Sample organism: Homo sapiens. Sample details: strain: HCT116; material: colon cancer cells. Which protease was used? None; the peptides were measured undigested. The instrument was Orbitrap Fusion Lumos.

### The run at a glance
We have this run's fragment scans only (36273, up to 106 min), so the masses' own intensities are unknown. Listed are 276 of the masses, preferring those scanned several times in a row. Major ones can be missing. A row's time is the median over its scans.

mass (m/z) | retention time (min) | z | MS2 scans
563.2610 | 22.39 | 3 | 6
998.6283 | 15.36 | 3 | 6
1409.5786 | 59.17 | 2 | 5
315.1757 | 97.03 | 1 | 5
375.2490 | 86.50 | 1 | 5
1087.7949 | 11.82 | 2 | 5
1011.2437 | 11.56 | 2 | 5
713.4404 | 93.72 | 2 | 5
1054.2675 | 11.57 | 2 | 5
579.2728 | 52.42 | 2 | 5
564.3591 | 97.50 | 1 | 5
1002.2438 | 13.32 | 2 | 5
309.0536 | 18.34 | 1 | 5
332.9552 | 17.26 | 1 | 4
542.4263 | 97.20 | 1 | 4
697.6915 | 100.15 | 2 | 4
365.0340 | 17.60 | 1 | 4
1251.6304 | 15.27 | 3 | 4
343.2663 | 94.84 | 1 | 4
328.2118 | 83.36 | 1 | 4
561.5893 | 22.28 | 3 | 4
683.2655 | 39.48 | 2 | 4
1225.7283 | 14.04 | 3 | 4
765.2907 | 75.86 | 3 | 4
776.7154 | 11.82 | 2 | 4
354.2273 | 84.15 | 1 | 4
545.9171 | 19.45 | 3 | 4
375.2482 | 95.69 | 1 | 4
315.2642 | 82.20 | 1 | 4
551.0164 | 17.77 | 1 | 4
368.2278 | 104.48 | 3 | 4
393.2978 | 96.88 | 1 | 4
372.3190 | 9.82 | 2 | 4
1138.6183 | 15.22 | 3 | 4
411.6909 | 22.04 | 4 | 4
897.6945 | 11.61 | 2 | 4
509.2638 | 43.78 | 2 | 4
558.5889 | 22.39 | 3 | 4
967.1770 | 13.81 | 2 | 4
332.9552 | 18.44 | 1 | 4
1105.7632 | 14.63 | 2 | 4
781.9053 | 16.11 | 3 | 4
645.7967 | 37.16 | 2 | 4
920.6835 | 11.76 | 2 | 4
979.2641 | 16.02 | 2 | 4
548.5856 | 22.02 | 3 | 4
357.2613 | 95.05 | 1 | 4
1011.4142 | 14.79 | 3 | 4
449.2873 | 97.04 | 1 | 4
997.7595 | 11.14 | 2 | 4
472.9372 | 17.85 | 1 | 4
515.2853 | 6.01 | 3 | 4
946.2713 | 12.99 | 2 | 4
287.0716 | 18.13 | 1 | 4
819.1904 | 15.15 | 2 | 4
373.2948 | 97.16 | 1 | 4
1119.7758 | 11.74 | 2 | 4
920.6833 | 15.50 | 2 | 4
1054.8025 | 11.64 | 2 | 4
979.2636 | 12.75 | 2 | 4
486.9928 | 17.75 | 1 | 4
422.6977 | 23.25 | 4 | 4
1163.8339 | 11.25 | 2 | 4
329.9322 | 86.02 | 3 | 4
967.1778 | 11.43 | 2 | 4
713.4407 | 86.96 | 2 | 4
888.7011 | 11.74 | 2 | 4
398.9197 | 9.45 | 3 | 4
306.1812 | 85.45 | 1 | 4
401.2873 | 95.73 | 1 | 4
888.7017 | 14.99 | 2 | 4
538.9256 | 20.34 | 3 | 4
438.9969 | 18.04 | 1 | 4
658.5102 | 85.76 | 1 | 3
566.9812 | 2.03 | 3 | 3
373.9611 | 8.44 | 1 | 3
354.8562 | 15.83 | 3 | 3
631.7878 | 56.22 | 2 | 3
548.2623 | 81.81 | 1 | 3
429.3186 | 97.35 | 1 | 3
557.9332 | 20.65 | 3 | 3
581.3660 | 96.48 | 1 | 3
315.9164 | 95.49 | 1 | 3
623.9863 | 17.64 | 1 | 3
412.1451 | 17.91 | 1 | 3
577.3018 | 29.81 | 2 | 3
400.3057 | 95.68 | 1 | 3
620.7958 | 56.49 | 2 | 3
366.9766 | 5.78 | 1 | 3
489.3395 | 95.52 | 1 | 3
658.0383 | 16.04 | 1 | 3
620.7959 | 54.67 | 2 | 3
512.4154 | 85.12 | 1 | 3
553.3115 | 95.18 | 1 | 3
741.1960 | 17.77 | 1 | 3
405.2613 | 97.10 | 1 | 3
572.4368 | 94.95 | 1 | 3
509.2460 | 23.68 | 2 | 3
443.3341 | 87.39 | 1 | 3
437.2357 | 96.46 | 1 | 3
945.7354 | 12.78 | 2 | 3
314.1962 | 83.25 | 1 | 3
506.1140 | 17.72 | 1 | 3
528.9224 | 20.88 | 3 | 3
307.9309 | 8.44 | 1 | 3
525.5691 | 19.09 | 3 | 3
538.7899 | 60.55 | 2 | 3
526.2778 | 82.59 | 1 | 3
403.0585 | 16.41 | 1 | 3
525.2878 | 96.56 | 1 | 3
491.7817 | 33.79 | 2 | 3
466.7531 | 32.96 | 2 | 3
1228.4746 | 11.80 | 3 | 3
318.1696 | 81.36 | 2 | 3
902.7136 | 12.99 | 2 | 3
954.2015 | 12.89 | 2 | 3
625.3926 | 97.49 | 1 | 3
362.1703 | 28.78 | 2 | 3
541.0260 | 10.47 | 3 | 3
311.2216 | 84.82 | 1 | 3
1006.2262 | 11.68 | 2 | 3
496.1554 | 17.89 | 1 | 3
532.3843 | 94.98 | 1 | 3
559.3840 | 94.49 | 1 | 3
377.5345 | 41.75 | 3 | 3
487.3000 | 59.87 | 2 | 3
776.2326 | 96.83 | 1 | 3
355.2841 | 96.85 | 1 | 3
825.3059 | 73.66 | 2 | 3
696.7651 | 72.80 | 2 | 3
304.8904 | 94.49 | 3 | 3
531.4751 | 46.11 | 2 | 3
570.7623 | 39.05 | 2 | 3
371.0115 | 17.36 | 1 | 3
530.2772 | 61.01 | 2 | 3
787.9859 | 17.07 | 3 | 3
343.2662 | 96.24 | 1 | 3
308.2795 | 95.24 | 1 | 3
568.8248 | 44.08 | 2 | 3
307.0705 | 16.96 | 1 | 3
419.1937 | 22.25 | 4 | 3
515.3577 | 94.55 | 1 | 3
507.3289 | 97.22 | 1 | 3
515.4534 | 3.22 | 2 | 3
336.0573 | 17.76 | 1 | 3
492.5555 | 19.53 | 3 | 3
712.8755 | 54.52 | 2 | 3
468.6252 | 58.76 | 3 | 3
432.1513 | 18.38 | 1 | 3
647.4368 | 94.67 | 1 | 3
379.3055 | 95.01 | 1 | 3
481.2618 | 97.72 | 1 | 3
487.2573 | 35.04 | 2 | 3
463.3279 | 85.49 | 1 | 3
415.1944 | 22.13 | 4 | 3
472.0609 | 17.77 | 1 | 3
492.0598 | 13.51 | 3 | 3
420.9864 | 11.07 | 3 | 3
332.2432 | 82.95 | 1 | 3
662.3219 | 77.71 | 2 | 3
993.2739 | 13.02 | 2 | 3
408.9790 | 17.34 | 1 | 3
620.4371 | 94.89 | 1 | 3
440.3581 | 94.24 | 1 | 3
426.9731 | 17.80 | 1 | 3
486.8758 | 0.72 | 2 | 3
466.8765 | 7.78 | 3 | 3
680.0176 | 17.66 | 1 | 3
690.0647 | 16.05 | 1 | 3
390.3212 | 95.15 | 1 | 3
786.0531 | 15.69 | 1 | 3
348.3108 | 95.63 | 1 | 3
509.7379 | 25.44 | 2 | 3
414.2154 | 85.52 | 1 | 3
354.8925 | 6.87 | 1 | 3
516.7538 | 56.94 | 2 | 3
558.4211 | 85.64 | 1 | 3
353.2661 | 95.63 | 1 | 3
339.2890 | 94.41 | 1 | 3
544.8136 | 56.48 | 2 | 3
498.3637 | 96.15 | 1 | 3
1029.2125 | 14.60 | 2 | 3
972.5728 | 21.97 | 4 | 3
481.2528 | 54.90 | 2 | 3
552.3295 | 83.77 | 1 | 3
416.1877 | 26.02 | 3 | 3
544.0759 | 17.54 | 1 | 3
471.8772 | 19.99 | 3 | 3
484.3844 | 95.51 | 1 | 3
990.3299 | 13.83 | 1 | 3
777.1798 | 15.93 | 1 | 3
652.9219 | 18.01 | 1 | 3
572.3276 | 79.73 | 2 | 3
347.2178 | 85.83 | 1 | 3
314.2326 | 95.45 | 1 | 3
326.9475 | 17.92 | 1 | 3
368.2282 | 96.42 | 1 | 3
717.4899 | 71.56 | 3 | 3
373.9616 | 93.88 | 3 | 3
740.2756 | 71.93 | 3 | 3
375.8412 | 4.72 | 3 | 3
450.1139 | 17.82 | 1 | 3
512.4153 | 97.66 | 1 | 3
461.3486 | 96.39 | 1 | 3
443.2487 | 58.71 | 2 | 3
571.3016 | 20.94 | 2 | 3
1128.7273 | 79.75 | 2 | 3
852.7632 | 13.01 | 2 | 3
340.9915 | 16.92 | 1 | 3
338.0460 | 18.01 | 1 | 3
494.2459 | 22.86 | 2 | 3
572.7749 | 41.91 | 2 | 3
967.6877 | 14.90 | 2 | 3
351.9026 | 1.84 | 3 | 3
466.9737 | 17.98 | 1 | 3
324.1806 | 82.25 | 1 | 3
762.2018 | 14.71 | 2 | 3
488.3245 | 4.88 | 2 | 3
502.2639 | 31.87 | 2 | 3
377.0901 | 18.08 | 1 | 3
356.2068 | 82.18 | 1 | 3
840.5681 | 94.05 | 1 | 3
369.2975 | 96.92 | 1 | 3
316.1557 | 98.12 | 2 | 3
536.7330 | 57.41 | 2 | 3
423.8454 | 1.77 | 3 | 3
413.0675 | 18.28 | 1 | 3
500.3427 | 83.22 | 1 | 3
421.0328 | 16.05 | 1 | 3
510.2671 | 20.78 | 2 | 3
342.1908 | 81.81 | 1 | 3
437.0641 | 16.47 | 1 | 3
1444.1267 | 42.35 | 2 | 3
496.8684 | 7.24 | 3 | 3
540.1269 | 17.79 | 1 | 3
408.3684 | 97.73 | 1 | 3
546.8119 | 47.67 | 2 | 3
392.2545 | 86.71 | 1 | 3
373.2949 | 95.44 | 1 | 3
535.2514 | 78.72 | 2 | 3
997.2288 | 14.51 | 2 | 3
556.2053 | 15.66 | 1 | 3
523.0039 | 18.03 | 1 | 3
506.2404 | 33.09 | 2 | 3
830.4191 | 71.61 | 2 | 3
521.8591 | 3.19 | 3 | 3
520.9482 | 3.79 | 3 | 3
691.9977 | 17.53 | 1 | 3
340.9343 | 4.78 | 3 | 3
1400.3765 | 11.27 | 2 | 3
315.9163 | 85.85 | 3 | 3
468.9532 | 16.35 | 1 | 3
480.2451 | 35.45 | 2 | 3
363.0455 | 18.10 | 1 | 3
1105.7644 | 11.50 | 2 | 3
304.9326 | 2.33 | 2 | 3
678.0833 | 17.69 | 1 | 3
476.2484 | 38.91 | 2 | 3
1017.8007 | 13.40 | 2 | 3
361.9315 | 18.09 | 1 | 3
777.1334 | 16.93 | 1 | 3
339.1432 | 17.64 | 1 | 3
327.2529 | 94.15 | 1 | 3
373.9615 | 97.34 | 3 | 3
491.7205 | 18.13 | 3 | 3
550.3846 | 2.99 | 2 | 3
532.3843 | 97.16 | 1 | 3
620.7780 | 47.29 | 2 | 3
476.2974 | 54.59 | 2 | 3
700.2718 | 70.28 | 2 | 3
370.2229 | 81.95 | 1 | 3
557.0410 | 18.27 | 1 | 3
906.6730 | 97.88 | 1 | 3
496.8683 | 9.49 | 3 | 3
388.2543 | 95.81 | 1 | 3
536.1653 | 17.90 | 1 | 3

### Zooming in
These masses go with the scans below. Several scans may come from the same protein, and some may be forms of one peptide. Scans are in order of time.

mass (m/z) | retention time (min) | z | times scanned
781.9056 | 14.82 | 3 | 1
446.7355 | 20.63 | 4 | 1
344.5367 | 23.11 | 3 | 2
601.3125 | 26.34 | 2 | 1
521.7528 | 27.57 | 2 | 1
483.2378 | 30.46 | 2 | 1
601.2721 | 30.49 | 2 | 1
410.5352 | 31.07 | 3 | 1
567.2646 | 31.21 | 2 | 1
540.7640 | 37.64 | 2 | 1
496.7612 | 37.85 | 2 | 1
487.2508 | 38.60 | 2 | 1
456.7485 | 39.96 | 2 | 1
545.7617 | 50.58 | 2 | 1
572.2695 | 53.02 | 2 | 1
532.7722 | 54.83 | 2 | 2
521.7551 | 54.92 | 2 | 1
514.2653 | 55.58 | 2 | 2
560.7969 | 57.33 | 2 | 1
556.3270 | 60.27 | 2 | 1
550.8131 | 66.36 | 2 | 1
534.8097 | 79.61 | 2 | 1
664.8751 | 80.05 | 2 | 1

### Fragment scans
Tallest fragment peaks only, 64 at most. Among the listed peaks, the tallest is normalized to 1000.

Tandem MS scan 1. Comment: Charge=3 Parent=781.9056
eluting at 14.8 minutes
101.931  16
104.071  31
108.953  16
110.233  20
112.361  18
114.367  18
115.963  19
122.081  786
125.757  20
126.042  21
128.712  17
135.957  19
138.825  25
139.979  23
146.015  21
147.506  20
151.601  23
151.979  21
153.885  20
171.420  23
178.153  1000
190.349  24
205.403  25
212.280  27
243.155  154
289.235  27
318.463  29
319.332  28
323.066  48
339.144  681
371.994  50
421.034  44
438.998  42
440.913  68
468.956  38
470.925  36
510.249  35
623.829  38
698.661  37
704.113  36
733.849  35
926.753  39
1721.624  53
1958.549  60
Sequence: unidentified

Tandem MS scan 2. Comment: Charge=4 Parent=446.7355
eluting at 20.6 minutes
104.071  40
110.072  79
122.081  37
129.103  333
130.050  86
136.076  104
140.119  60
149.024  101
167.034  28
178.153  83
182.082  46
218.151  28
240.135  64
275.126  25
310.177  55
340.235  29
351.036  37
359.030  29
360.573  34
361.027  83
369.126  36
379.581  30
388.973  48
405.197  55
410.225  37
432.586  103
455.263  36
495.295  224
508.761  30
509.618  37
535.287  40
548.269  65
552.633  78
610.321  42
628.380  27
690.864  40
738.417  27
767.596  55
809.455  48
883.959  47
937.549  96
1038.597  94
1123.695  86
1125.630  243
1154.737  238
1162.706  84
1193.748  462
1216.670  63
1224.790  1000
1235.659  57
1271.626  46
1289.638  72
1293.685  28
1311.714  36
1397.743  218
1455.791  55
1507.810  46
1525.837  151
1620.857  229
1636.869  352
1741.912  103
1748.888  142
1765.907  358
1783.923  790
Sequence: [Acetyl]-SEKSGQSTKAKDGKKY
Confidence: high
Fragment annotation: 182.082 [y1], 310.177 [y2], 495.295 [y4], 610.321 [y5], 738.417 [y6], 809.455 [y7], 937.549 [y8], 1038.597 [y9], 1125.630 [y10], 1397.743 [y13], 1525.837 [y14], 130.050 [b1], 1289.638 [b12], 1293.685 [y12-17], 690.864 [y13-17(2+)], 1636.869 [y15-18], 1271.626 [b12-18], 1783.923 [precursor], 136.076 [Y immonium]

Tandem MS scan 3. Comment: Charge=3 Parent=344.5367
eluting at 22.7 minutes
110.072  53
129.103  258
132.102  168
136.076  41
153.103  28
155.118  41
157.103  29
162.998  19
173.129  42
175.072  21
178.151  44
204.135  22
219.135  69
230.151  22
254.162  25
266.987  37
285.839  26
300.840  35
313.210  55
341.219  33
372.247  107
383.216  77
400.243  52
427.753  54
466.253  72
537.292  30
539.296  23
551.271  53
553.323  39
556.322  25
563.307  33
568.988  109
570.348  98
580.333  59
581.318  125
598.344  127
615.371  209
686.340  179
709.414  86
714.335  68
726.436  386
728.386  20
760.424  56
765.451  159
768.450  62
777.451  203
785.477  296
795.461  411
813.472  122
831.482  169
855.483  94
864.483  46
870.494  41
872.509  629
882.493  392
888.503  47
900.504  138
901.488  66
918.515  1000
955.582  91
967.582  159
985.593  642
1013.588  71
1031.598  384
Sequence: RRSPTKSSL
Confidence: high
Fragment annotation: 132.102 [y1], 219.135 [y2], 313.210 [b2], 400.243 [b3], 598.344 [b5], 726.436 [b6], 813.472 [b7], 900.504 [b8], 383.216 [b3-17], 580.333 [b5-18], 581.318 [b5-17], 709.414 [b6-17], 795.461 [b7-18], 882.493 [b8-18], 372.247 [a3], 570.348 [a5], 785.477 [a7], 872.509 [a8], 1031.598 [precursor]

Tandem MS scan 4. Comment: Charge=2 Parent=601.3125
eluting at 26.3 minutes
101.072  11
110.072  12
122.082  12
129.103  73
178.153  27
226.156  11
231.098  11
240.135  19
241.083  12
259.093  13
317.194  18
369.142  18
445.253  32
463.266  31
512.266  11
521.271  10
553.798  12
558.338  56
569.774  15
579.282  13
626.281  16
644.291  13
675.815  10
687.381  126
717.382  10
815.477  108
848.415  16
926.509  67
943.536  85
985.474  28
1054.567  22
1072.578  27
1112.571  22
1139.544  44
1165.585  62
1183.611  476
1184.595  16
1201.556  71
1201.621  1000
Sequence: EEQKELQRAA
Confidence: high
Fragment annotation: 317.194 [y3], 445.253 [y4], 558.338 [y5], 687.381 [y6], 815.477 [y7], 943.536 [y8], 1072.578 [y9], 259.093 [b2], 644.291 [b5], 521.271 [b8(2+)], 1112.571 [b9], 926.509 [y8-17], 463.266 [y8-18(2+)], 1054.567 [y9-18], 241.083 [b2-18], 369.142 [b3-18], 626.281 [b5-18], 512.266 [b8-18(2+)], 231.098 [a2], 1201.621 [precursor], 101.072 [Q immonium]

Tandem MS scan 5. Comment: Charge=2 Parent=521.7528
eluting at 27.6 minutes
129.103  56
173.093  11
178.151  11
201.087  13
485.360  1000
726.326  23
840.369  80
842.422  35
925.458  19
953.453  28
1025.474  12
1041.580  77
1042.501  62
Sequence: AEKEMHNLA
Confidence: fairly high
Fragment annotation: 842.422 [y7], 201.087 [b2], 726.326 [b6], 840.369 [b7], 953.453 [b8], 173.093 [a2], 925.458 [a8], 1042.501 [precursor]

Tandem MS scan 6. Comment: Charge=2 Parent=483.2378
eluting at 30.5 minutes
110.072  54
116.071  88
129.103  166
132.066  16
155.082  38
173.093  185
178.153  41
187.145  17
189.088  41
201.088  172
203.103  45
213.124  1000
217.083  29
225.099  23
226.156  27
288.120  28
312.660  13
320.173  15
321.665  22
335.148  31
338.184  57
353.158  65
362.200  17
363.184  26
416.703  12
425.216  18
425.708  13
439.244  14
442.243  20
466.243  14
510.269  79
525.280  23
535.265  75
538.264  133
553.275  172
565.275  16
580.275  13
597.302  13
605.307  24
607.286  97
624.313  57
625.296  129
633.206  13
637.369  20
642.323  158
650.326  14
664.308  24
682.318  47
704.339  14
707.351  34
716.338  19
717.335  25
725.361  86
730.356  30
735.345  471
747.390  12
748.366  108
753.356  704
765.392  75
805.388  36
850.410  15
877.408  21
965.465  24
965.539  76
Sequence: AESLHSQPP
Confidence: high
Fragment annotation: 116.071 [y1], 213.124 [y2], 565.275 [y5], 765.392 [y7], 201.088 [b2], 288.120 [b3], 538.264 [b5], 625.296 [b6], 753.356 [b7], 850.410 [b8], 425.708 [b8(2+)], 748.366 [y7-17], 877.408 [y8-17], 607.286 [b6-18], 735.345 [b7-18], 416.703 [b8-18(2+)], 173.093 [a2], 510.269 [a5], 597.302 [a6], 725.361 [a7], 189.088 [int ES-28], 217.083 [int ES], 225.099 [int HS], 320.173 [int SLH-18], 335.148 [int HSQ-18], 338.184 [int SLH], 353.158 [int HSQ], 425.216 [int SLHS], 466.243 [int LHSQ], 110.072 [H immonium]

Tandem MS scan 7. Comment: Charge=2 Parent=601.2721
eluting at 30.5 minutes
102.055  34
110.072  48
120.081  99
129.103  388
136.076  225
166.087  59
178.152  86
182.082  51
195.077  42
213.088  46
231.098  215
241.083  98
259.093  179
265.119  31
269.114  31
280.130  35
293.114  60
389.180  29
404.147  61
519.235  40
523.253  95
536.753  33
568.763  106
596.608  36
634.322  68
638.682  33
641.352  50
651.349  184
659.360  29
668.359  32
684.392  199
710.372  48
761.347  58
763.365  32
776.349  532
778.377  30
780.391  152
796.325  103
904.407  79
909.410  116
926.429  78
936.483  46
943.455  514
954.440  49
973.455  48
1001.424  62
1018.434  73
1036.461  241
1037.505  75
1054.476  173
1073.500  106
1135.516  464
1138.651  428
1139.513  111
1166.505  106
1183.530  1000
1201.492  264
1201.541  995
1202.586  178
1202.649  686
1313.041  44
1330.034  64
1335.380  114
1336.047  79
Sequence: EEYEKKDNF
Confidence: high
Fragment annotation: 166.087 [y1], 280.130 [y2], 523.253 [y4], 651.349 [y5], 780.391 [y6], 943.455 [y7], 536.753 [y8(2+)], 259.093 [b2], 1036.461 [b8], 634.322 [y5-17], 763.365 [y6-17], 926.429 [y7-17], 241.083 [b2-18], 404.147 [b3-18], 904.407 [b7-18], 102.055 [a1], 231.098 [a2], 1201.541 [precursor], 120.081 [F immonium], 136.076 [Y immonium]

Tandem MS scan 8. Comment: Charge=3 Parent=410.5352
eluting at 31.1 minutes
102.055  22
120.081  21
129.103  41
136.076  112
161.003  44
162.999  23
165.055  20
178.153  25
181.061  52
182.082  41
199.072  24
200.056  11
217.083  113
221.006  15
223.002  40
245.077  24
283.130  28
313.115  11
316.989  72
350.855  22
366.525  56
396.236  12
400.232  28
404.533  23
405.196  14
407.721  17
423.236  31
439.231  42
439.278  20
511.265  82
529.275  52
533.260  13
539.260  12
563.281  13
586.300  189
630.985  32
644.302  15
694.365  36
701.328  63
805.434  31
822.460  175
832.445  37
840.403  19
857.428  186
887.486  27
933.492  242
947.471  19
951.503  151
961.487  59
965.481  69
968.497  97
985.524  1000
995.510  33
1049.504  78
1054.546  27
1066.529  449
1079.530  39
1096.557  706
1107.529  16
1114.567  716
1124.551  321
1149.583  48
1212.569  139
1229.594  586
Sequence: DEKRDFRTY
Confidence: high
Fragment annotation: 182.082 [y1], 283.130 [y2], 439.231 [y3], 586.300 [y4], 701.328 [y5], 857.428 [y6], 985.524 [y7], 1114.567 [y8], 245.077 [b2], 529.275 [b4], 644.302 [b5], 947.471 [b7], 840.403 [y6-17], 968.497 [y7-17], 1096.557 [y8-18], 511.265 [b4-18], 217.083 [a2], 404.533 [precursor-18(3+)], 1229.594 [precursor], 400.232 [int KRD], 102.055 [E immonium], 120.081 [F immonium], 136.076 [Y immonium]

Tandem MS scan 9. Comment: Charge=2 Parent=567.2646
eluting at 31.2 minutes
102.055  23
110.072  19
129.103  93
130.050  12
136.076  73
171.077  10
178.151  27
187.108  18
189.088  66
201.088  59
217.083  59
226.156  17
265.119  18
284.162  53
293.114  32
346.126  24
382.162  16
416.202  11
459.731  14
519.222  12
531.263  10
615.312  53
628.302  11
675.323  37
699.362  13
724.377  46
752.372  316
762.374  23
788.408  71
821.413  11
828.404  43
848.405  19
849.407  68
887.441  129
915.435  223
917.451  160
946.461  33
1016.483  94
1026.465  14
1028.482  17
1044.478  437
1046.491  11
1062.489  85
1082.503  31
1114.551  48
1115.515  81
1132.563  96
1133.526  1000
Sequence: SEELRHYEA
Confidence: high
Fragment annotation: 382.162 [y3], 519.222 [y4], 675.323 [y5], 788.408 [y6], 917.451 [y7], 1046.491 [y8], 217.083 [b2], 346.126 [b3], 615.312 [b5], 752.372 [b6], 915.435 [b7], 1044.478 [b8], 201.088 [y2-18], 1028.482 [y8-18], 1026.465 [b8-18], 189.088 [a2], 724.377 [a6], 887.441 [a7], 1016.483 [a8], 1133.526 [precursor], 265.119 [int YE-28], 293.114 [int YE], 102.055 [E immonium], 110.072 [H immonium], 136.076 [Y immonium]

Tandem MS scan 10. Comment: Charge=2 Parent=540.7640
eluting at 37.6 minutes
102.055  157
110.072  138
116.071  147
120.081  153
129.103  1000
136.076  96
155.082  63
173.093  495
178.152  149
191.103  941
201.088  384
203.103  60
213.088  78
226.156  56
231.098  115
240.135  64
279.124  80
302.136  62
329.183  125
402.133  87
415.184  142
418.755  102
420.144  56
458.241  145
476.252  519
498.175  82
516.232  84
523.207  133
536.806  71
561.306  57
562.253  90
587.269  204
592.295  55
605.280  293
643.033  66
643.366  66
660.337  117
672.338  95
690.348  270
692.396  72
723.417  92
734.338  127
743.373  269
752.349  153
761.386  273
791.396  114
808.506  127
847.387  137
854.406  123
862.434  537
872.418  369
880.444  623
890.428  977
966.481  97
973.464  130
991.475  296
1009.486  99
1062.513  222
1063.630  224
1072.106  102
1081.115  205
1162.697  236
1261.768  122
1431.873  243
Sequence: AEKFPSTETA
Confidence: high
Fragment annotation: 191.103 [y2], 605.280 [y6], 752.349 [y7], 880.444 [y8], 1009.486 [y9], 201.088 [b2], 329.183 [b3], 476.252 [b4], 660.337 [b6], 761.386 [b7], 890.428 [b8], 991.475 [b9], 302.136 [y3-18], 587.269 [y6-18], 734.338 [y7-18], 862.434 [y8-18], 458.241 [b4-18], 743.373 [b7-18], 872.418 [b8-18], 973.464 [b9-18], 173.093 [a2], 203.103 [int TE-28], 213.088 [int TE-18], 231.098 [int TE], 415.184 [int PSTE], 516.232 [int PSTET], 102.055 [E immonium], 120.081 [F immonium]

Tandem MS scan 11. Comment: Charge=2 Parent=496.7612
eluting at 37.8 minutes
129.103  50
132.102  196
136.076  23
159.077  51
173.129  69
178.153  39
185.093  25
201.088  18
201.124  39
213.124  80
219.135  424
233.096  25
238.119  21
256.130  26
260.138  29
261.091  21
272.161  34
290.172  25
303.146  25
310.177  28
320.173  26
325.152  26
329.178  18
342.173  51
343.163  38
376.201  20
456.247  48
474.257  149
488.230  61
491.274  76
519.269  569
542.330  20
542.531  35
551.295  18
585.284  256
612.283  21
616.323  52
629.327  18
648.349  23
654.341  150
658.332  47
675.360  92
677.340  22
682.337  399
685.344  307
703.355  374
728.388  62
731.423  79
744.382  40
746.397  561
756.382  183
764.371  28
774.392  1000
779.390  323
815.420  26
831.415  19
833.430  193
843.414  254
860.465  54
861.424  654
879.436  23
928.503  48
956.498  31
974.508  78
Sequence: YRAQPSASL
Confidence: high
Fragment annotation: 132.102 [y1], 219.135 [y2], 290.172 [y3], 474.257 [y5], 320.173 [b2], 519.269 [b4], 260.138 [b4(2+)], 616.323 [b5], 703.355 [b6], 774.392 [b7], 861.424 [b8], 201.124 [y2-18], 272.161 [y3-18], 456.247 [y5-18], 303.146 [b2-17], 685.344 [b6-18], 756.382 [b7-18], 843.414 [b8-18], 491.274 [a4], 675.360 [a6], 746.397 [a7], 833.430 [a8], 159.077 [int SA], 185.093 [int PS], 238.119 [int PSA-18], 256.130 [int PSA], 343.163 [int PSAS], 136.076 [Y immonium]

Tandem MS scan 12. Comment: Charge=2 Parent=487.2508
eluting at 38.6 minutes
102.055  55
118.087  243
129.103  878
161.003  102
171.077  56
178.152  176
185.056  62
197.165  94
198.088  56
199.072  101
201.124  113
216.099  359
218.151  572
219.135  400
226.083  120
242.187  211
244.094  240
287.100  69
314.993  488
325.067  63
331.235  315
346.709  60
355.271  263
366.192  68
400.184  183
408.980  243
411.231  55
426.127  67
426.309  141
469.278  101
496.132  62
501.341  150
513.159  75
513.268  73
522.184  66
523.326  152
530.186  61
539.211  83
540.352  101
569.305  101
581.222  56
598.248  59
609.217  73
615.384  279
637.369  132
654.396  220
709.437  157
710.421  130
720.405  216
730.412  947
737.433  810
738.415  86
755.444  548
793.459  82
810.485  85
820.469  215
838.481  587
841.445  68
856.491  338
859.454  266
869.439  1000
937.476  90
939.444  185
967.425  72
Sequence: NEDNGIIKA
Confidence: high
Fragment annotation: 218.151 [y2], 331.235 [y3], 501.341 [y5], 615.384 [y6], 730.412 [y7], 859.454 [y8], 244.094 [b2], 530.186 [b5], 201.124 [y2-17], 426.309 [y4-18], 841.445 [y8-18], 226.083 [b2-18], 513.159 [b5-17], 216.099 [a2], 287.100 [int DNG], 355.271 [int IIK], 400.184 [int DNGI], 102.055 [E immonium]

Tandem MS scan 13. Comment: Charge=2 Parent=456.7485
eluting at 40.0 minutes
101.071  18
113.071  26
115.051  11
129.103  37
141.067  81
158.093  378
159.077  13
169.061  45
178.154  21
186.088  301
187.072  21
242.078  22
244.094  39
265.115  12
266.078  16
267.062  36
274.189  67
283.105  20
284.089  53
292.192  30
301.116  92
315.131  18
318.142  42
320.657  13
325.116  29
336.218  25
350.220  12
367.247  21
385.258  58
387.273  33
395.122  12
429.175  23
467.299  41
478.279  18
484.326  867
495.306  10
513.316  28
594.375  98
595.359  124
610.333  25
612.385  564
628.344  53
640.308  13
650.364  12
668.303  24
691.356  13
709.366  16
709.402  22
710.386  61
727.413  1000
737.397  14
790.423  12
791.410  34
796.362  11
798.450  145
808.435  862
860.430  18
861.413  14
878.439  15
Sequence: NADQPLRV
Confidence: high
Fragment annotation: 274.189 [y2], 387.273 [y3], 484.326 [y4], 612.385 [y5], 727.413 [y6], 798.450 [y7], 186.088 [b2], 301.116 [b3], 429.175 [b4], 467.299 [y4-17], 595.359 [y5-17], 709.402 [y6-18], 710.386 [y6-17], 169.061 [b2-17], 283.105 [b3-18], 284.089 [b3-17], 158.093 [a2], 159.077 [int AD-28], 187.072 [int AD], 244.094 [int DQ], 315.131 [int ADQ], 367.247 [int PLR], 495.306 [int QPLR], 101.071 [Q immonium]

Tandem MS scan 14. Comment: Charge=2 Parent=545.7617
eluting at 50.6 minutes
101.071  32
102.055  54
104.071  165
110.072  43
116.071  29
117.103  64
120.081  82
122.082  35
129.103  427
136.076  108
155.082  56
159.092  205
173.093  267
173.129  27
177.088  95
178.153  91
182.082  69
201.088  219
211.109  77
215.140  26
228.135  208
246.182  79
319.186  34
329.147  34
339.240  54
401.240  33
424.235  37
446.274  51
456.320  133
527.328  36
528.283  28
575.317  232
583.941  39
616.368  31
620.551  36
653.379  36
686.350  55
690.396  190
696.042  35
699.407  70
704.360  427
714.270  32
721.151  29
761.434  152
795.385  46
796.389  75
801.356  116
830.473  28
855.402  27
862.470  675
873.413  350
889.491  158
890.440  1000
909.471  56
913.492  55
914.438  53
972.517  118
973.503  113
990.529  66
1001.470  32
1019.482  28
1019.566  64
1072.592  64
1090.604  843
Sequence: AEWEERISA
Confidence: high
Fragment annotation: 177.088 [y2], 446.274 [y4], 575.317 [y5], 704.360 [y6], 890.440 [y7], 1019.482 [y8], 201.088 [b2], 801.356 [b6], 914.438 [b7], 1001.470 [b8], 686.350 [y6-18], 873.413 [y7-17], 173.093 [a2], 528.283 [int EERI], 102.055 [E immonium], 159.092 [W immonium]
Looks chimeric with: VQYNEPLKV, charge 2, m/z 545.30; its peaks: 228.135 [b2], 246.182 [y2], 456.320 [y4], 699.407 [y6], 862.470 [y7], 972.517 [b8], 990.529 [y8]

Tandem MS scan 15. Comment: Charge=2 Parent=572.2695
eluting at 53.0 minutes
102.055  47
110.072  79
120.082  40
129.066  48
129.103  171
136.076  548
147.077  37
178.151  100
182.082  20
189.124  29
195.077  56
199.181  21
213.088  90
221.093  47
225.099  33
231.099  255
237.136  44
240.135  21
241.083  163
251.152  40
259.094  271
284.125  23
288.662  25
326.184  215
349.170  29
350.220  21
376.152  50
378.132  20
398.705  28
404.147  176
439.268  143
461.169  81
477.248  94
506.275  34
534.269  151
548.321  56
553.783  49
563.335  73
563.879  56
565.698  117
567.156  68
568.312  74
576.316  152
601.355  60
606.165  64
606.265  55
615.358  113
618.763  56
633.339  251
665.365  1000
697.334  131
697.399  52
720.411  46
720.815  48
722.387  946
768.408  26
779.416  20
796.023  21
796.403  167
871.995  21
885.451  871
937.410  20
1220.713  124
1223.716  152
Sequence: EEYGPELHVA
Confidence: high
Fragment annotation: 189.124 [y2], 326.184 [y3], 439.268 [y4], 568.312 [y5], 665.365 [y6], 722.387 [y7], 885.451 [y8], 259.094 [b2], 241.083 [b2-18], 404.147 [b3-18], 461.169 [b4-18], 937.410 [b8-18], 102.055 [a1], 231.099 [a2], 221.093 [int YG], 237.136 [int HV], 251.152 [int LH], 284.125 [int GPE], 350.220 [int LHV], 477.248 [int PELH], 576.316 [int PELHV], 110.072 [H immonium], 136.076 [Y immonium]

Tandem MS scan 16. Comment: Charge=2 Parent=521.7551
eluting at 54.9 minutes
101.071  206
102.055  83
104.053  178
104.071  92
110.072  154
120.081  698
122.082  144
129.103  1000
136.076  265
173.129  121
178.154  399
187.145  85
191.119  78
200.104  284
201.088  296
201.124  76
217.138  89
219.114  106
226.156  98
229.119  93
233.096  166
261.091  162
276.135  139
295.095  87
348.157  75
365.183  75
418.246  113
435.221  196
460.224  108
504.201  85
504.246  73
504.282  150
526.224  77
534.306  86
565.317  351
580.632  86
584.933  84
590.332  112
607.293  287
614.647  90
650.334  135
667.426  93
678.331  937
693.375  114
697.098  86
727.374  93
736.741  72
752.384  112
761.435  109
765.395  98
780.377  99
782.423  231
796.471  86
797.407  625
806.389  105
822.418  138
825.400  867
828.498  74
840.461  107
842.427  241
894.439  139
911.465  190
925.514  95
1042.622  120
Sequence: MEKAFAFQA
Confidence: high
Fragment annotation: 365.183 [y3], 782.423 [y7], 911.465 [y8], 261.091 [b2], 460.224 [b4], 607.293 [b5], 678.331 [b6], 825.400 [b7], 200.104 [y2-18], 201.088 [y2-17], 348.157 [y3-17], 765.395 [y7-17], 894.439 [y8-17], 233.096 [a2], 650.334 [a6], 797.407 [a7], 418.246 [int KAFA], 101.071 [Q immonium], 102.055 [E immonium], 104.053 [M immonium], 120.081 [F immonium]

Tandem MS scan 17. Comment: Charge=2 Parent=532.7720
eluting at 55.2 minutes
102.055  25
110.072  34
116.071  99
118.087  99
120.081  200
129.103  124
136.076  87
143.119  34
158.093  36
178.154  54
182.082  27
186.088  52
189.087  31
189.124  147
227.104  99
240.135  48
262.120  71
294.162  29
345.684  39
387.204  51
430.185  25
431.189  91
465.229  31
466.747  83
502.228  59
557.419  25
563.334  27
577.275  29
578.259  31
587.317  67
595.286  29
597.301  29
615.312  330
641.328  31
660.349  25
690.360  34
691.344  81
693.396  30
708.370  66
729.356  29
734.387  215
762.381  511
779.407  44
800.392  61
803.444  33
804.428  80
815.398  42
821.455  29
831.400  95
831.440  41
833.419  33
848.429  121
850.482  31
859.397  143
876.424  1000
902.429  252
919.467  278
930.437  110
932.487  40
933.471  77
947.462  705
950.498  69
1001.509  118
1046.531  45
Sequence: SERELFNAV
Confidence: high
Fragment annotation: 118.087 [y1], 189.124 [y2], 502.228 [b4], 615.312 [b5], 762.381 [b6], 876.424 [b7], 947.462 [b8], 831.440 [y7-17], 597.301 [b5-18], 859.397 [b7-17], 930.437 [b8-17], 465.229 [b8-18(2+)], 189.087 [a2], 587.317 [a5], 734.387 [a6], 848.429 [a7], 919.467 [a8], 158.093 [int NA-28], 186.088 [int NA], 262.120 [int FN], 102.055 [E immonium], 120.081 [F immonium]

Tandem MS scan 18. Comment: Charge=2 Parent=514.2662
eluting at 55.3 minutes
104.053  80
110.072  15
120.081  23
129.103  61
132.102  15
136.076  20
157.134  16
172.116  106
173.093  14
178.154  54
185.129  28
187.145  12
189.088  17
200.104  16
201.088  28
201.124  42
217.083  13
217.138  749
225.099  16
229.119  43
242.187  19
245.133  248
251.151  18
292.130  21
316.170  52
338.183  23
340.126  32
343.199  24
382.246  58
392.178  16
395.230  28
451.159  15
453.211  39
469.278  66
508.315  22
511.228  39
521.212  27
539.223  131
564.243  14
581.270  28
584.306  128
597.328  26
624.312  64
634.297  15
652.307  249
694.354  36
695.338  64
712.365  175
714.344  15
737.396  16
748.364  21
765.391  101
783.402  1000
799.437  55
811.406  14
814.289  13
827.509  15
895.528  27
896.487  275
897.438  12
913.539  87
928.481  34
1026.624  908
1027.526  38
Sequence: MLAQDSHLL
Confidence: high
Fragment annotation: 132.102 [y1], 382.246 [y3], 469.278 [y4], 584.306 [y5], 712.365 [y6], 783.402 [y7], 896.487 [y8], 245.133 [b2], 316.170 [b3], 392.178 [b7(2+)], 694.354 [y6-18], 695.338 [y6-17], 765.391 [y7-18], 217.138 [a2], 1027.526 [precursor], 157.134 [int LA-28], 185.129 [int LA], 200.104 [int AQ], 225.099 [int SH], 251.151 [int HL], 338.183 [int SHL], 340.126 [int DSH], 453.211 [int DSHL], 104.053 [M immonium], 110.072 [H immonium]

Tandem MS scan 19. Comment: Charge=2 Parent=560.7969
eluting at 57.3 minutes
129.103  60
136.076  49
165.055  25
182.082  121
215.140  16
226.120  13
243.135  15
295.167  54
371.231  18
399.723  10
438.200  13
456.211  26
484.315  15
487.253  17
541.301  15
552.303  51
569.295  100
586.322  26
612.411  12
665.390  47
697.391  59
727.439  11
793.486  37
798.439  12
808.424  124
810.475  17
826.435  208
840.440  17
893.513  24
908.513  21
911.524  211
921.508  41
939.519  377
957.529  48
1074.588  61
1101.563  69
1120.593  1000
Sequence: [Gln->pyro-Glu]-QTDKLKELY
Confidence: high
Fragment annotation: 182.082 [y1], 295.167 [y2], 552.303 [y4], 665.390 [y5], 793.486 [y6], 908.513 [y7], 456.211 [b4], 569.295 [b5], 697.391 [b6], 826.435 [b7], 939.519 [b8], 438.200 [b4-18], 808.424 [b7-18], 921.508 [b8-18], 541.301 [a5], 798.439 [a7], 911.524 [a8], 1120.593 [precursor], 215.140 [int EL-28], 243.135 [int EL], 371.231 [int LKE], 484.315 [int LKEL], 136.076 [Y immonium]

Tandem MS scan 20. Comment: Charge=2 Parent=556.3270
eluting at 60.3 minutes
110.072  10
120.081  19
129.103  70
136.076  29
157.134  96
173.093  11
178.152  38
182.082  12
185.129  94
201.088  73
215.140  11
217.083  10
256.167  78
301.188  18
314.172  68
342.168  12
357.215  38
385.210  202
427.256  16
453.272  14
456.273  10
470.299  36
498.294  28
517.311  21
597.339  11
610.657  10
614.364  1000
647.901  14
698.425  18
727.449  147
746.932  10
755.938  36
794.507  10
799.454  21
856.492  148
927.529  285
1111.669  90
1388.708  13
Sequence: ALAEIPGVRSV
Confidence: high
Fragment annotation: 517.311 [y5], 614.364 [y6], 727.449 [y7], 856.492 [y8], 927.529 [y9], 185.129 [b2], 256.167 [b3], 385.210 [b4], 498.294 [b5], 597.339 [y6-17], 157.134 [a2], 357.215 [a4], 470.299 [a5], 173.093 [int AE-28], 201.088 [int AE], 314.172 [int LAE], 427.256 [int LAEI]

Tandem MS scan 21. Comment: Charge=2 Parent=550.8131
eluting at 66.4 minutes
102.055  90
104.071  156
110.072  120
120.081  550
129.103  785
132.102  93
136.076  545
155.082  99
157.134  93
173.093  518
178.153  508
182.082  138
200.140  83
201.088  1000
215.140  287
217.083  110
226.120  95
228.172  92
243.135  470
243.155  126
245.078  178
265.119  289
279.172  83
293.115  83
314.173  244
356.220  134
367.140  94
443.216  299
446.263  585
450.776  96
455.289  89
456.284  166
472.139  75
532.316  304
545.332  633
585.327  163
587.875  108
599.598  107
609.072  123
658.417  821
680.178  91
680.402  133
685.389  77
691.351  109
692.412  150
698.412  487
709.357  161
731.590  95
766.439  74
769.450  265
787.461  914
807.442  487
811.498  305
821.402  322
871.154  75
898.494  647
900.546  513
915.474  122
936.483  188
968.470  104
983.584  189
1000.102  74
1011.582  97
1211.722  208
Sequence: AEIEIVKDLA
Confidence: high
Fragment annotation: 446.263 [y4], 545.332 [y5], 658.417 [y6], 787.461 [y7], 900.546 [y8], 450.776 [y8(2+)], 201.088 [b2], 314.173 [b3], 443.216 [b4], 898.494 [b8], 1011.582 [b9], 769.450 [y7-18], 766.439 [b7-17], 173.093 [a2], 983.584 [a9], 215.140 [int EI-28], 228.172 [int VK], 243.135 [int EI], 356.220 [int IEI], 455.289 [int IEIV], 456.284 [int IVKD], 102.055 [E immonium]

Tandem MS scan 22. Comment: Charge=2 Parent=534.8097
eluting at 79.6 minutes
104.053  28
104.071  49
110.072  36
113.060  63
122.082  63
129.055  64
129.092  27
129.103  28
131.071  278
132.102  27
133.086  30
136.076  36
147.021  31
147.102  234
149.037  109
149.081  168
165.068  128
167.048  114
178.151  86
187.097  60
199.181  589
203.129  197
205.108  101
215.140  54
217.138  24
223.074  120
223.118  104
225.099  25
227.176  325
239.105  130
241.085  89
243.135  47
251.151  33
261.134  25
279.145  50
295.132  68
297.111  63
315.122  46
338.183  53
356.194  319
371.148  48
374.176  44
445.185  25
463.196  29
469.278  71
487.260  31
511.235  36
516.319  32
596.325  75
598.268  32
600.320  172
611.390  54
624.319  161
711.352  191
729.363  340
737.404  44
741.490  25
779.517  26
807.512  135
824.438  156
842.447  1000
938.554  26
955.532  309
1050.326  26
Sequence: ILLEMIHSI
Confidence: high
Fragment annotation: 132.102 [y1], 356.194 [y3], 469.278 [y4], 600.320 [y5], 729.363 [y6], 842.447 [y7], 955.532 [y8], 227.176 [b2], 338.183 [y3-18], 711.352 [y6-18], 824.438 [y7-18], 199.181 [a2], 215.140 [int LE-28], 225.099 [int HS], 243.135 [int LE], 251.151 [int IH], 374.176 [int LEM], 487.260 [int LLEM], 511.235 [int EMIH], 104.053 [M immonium], 110.072 [H immonium]

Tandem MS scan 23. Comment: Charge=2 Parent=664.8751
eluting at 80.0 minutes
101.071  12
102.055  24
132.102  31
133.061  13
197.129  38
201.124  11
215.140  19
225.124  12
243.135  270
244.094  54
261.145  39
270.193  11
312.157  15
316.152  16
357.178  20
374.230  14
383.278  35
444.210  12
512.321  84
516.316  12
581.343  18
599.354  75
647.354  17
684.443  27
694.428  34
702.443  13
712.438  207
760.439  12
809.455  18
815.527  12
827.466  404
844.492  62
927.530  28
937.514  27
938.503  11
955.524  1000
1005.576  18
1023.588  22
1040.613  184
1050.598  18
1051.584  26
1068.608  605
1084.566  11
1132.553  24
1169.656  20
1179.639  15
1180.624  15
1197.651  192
Sequence: RLLESLDQLEL
Confidence: high
Fragment annotation: 132.102 [y1], 261.145 [y2], 374.230 [y3], 270.193 [b2], 383.278 [b3], 512.321 [b4], 599.354 [b5], 712.438 [b6], 827.466 [b7], 955.524 [b8], 1068.608 [b9], 1197.651 [b10], 243.135 [y2-18], 581.343 [b5-18], 694.428 [b6-18], 809.455 [b7-18], 937.514 [b8-18], 938.503 [b8-17], 1050.598 [b9-18], 1051.584 [b9-17], 1179.639 [b10-18], 1180.624 [b10-17], 684.443 [a6], 927.530 [a8], 1040.613 [a9], 1169.656 [a10], 201.124 [int SL], 244.094 [int DQ], 316.152 [int SLD], 357.178 [int LDQ], 444.210 [int SLDQ], 101.071 [Q immonium], 102.055 [E immonium]

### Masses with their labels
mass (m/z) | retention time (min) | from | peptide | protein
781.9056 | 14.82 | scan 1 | not assigned | -
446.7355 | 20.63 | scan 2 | [Acetyl]-SEKSGQSTKAKDGKKY | PRRC2C
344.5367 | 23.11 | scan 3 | RRSPTKSSL | RBM14
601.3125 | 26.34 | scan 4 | EEQKELQRAA | NOSIP
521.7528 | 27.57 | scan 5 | AEKEMHNLA | RIOK3
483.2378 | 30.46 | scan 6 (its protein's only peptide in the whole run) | AESLHSQPP | SOCS7 (rests on one peptide)
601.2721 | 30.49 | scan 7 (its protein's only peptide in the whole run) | EEYEKKDNF | SLC8A2 (rests on one peptide)
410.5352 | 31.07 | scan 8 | DEKRDFRTY | PLK1
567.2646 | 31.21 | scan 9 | SEELRHYEA | PTCH1
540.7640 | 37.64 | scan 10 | AEKFPSTETA | PRRC2C
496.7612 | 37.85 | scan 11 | YRAQPSASL | RBM14
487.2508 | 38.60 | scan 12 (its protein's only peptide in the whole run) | NEDNGIIKA | RPL4 (rests on one peptide)
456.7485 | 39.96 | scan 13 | NADQPLRV | EIF3CL (or a close relative)
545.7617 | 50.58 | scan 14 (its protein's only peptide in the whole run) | AEWEERISA | GBA2 (rests on one peptide)
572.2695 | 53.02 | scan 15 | EEYGPELHVA | SNX14
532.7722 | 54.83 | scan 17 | SERELFNAV | RIOK3
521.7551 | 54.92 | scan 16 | MEKAFAFQA | MKRN2
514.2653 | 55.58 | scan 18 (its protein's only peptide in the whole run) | MLAQDSHLL | TOX2 (rests on one peptide)
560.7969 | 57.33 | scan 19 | [Gln->pyro-Glu]-QTDKLKELY | SRP72
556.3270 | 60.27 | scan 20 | ALAEIPGVRSV | ISOC1
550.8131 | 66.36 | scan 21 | AEIEIVKDLA | P4HA1
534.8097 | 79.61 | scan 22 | ILLEMIHSI | BAG2
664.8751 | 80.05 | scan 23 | RLLESLDQLEL | BAG2

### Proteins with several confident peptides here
- Scans 2 and 10: 2 peptides of Protein PRRC2C (PRRC2C, Q9Y520). These scans cover residues 2-17 and 1084-1093 of its 2896 residues.
- Scans 3 and 11: 2 peptides of RNA-binding protein 14 (RBM14, Q96PK6). These scans cover residues 249-257 and 625-633 of its 669 residues.
- Scans 5 and 17: 2 peptides of Serine/threonine-protein kinase RIO3 (RIOK3, O14730). These scans cover residues 329-337 and 460-468 of its 519 residues.
- Scans 22 and 23: 2 peptides of BAG family molecular chaperone regulator 2 (BAG2, O95816). These scans cover residues 27-37 and 55-63 of its 211 residues.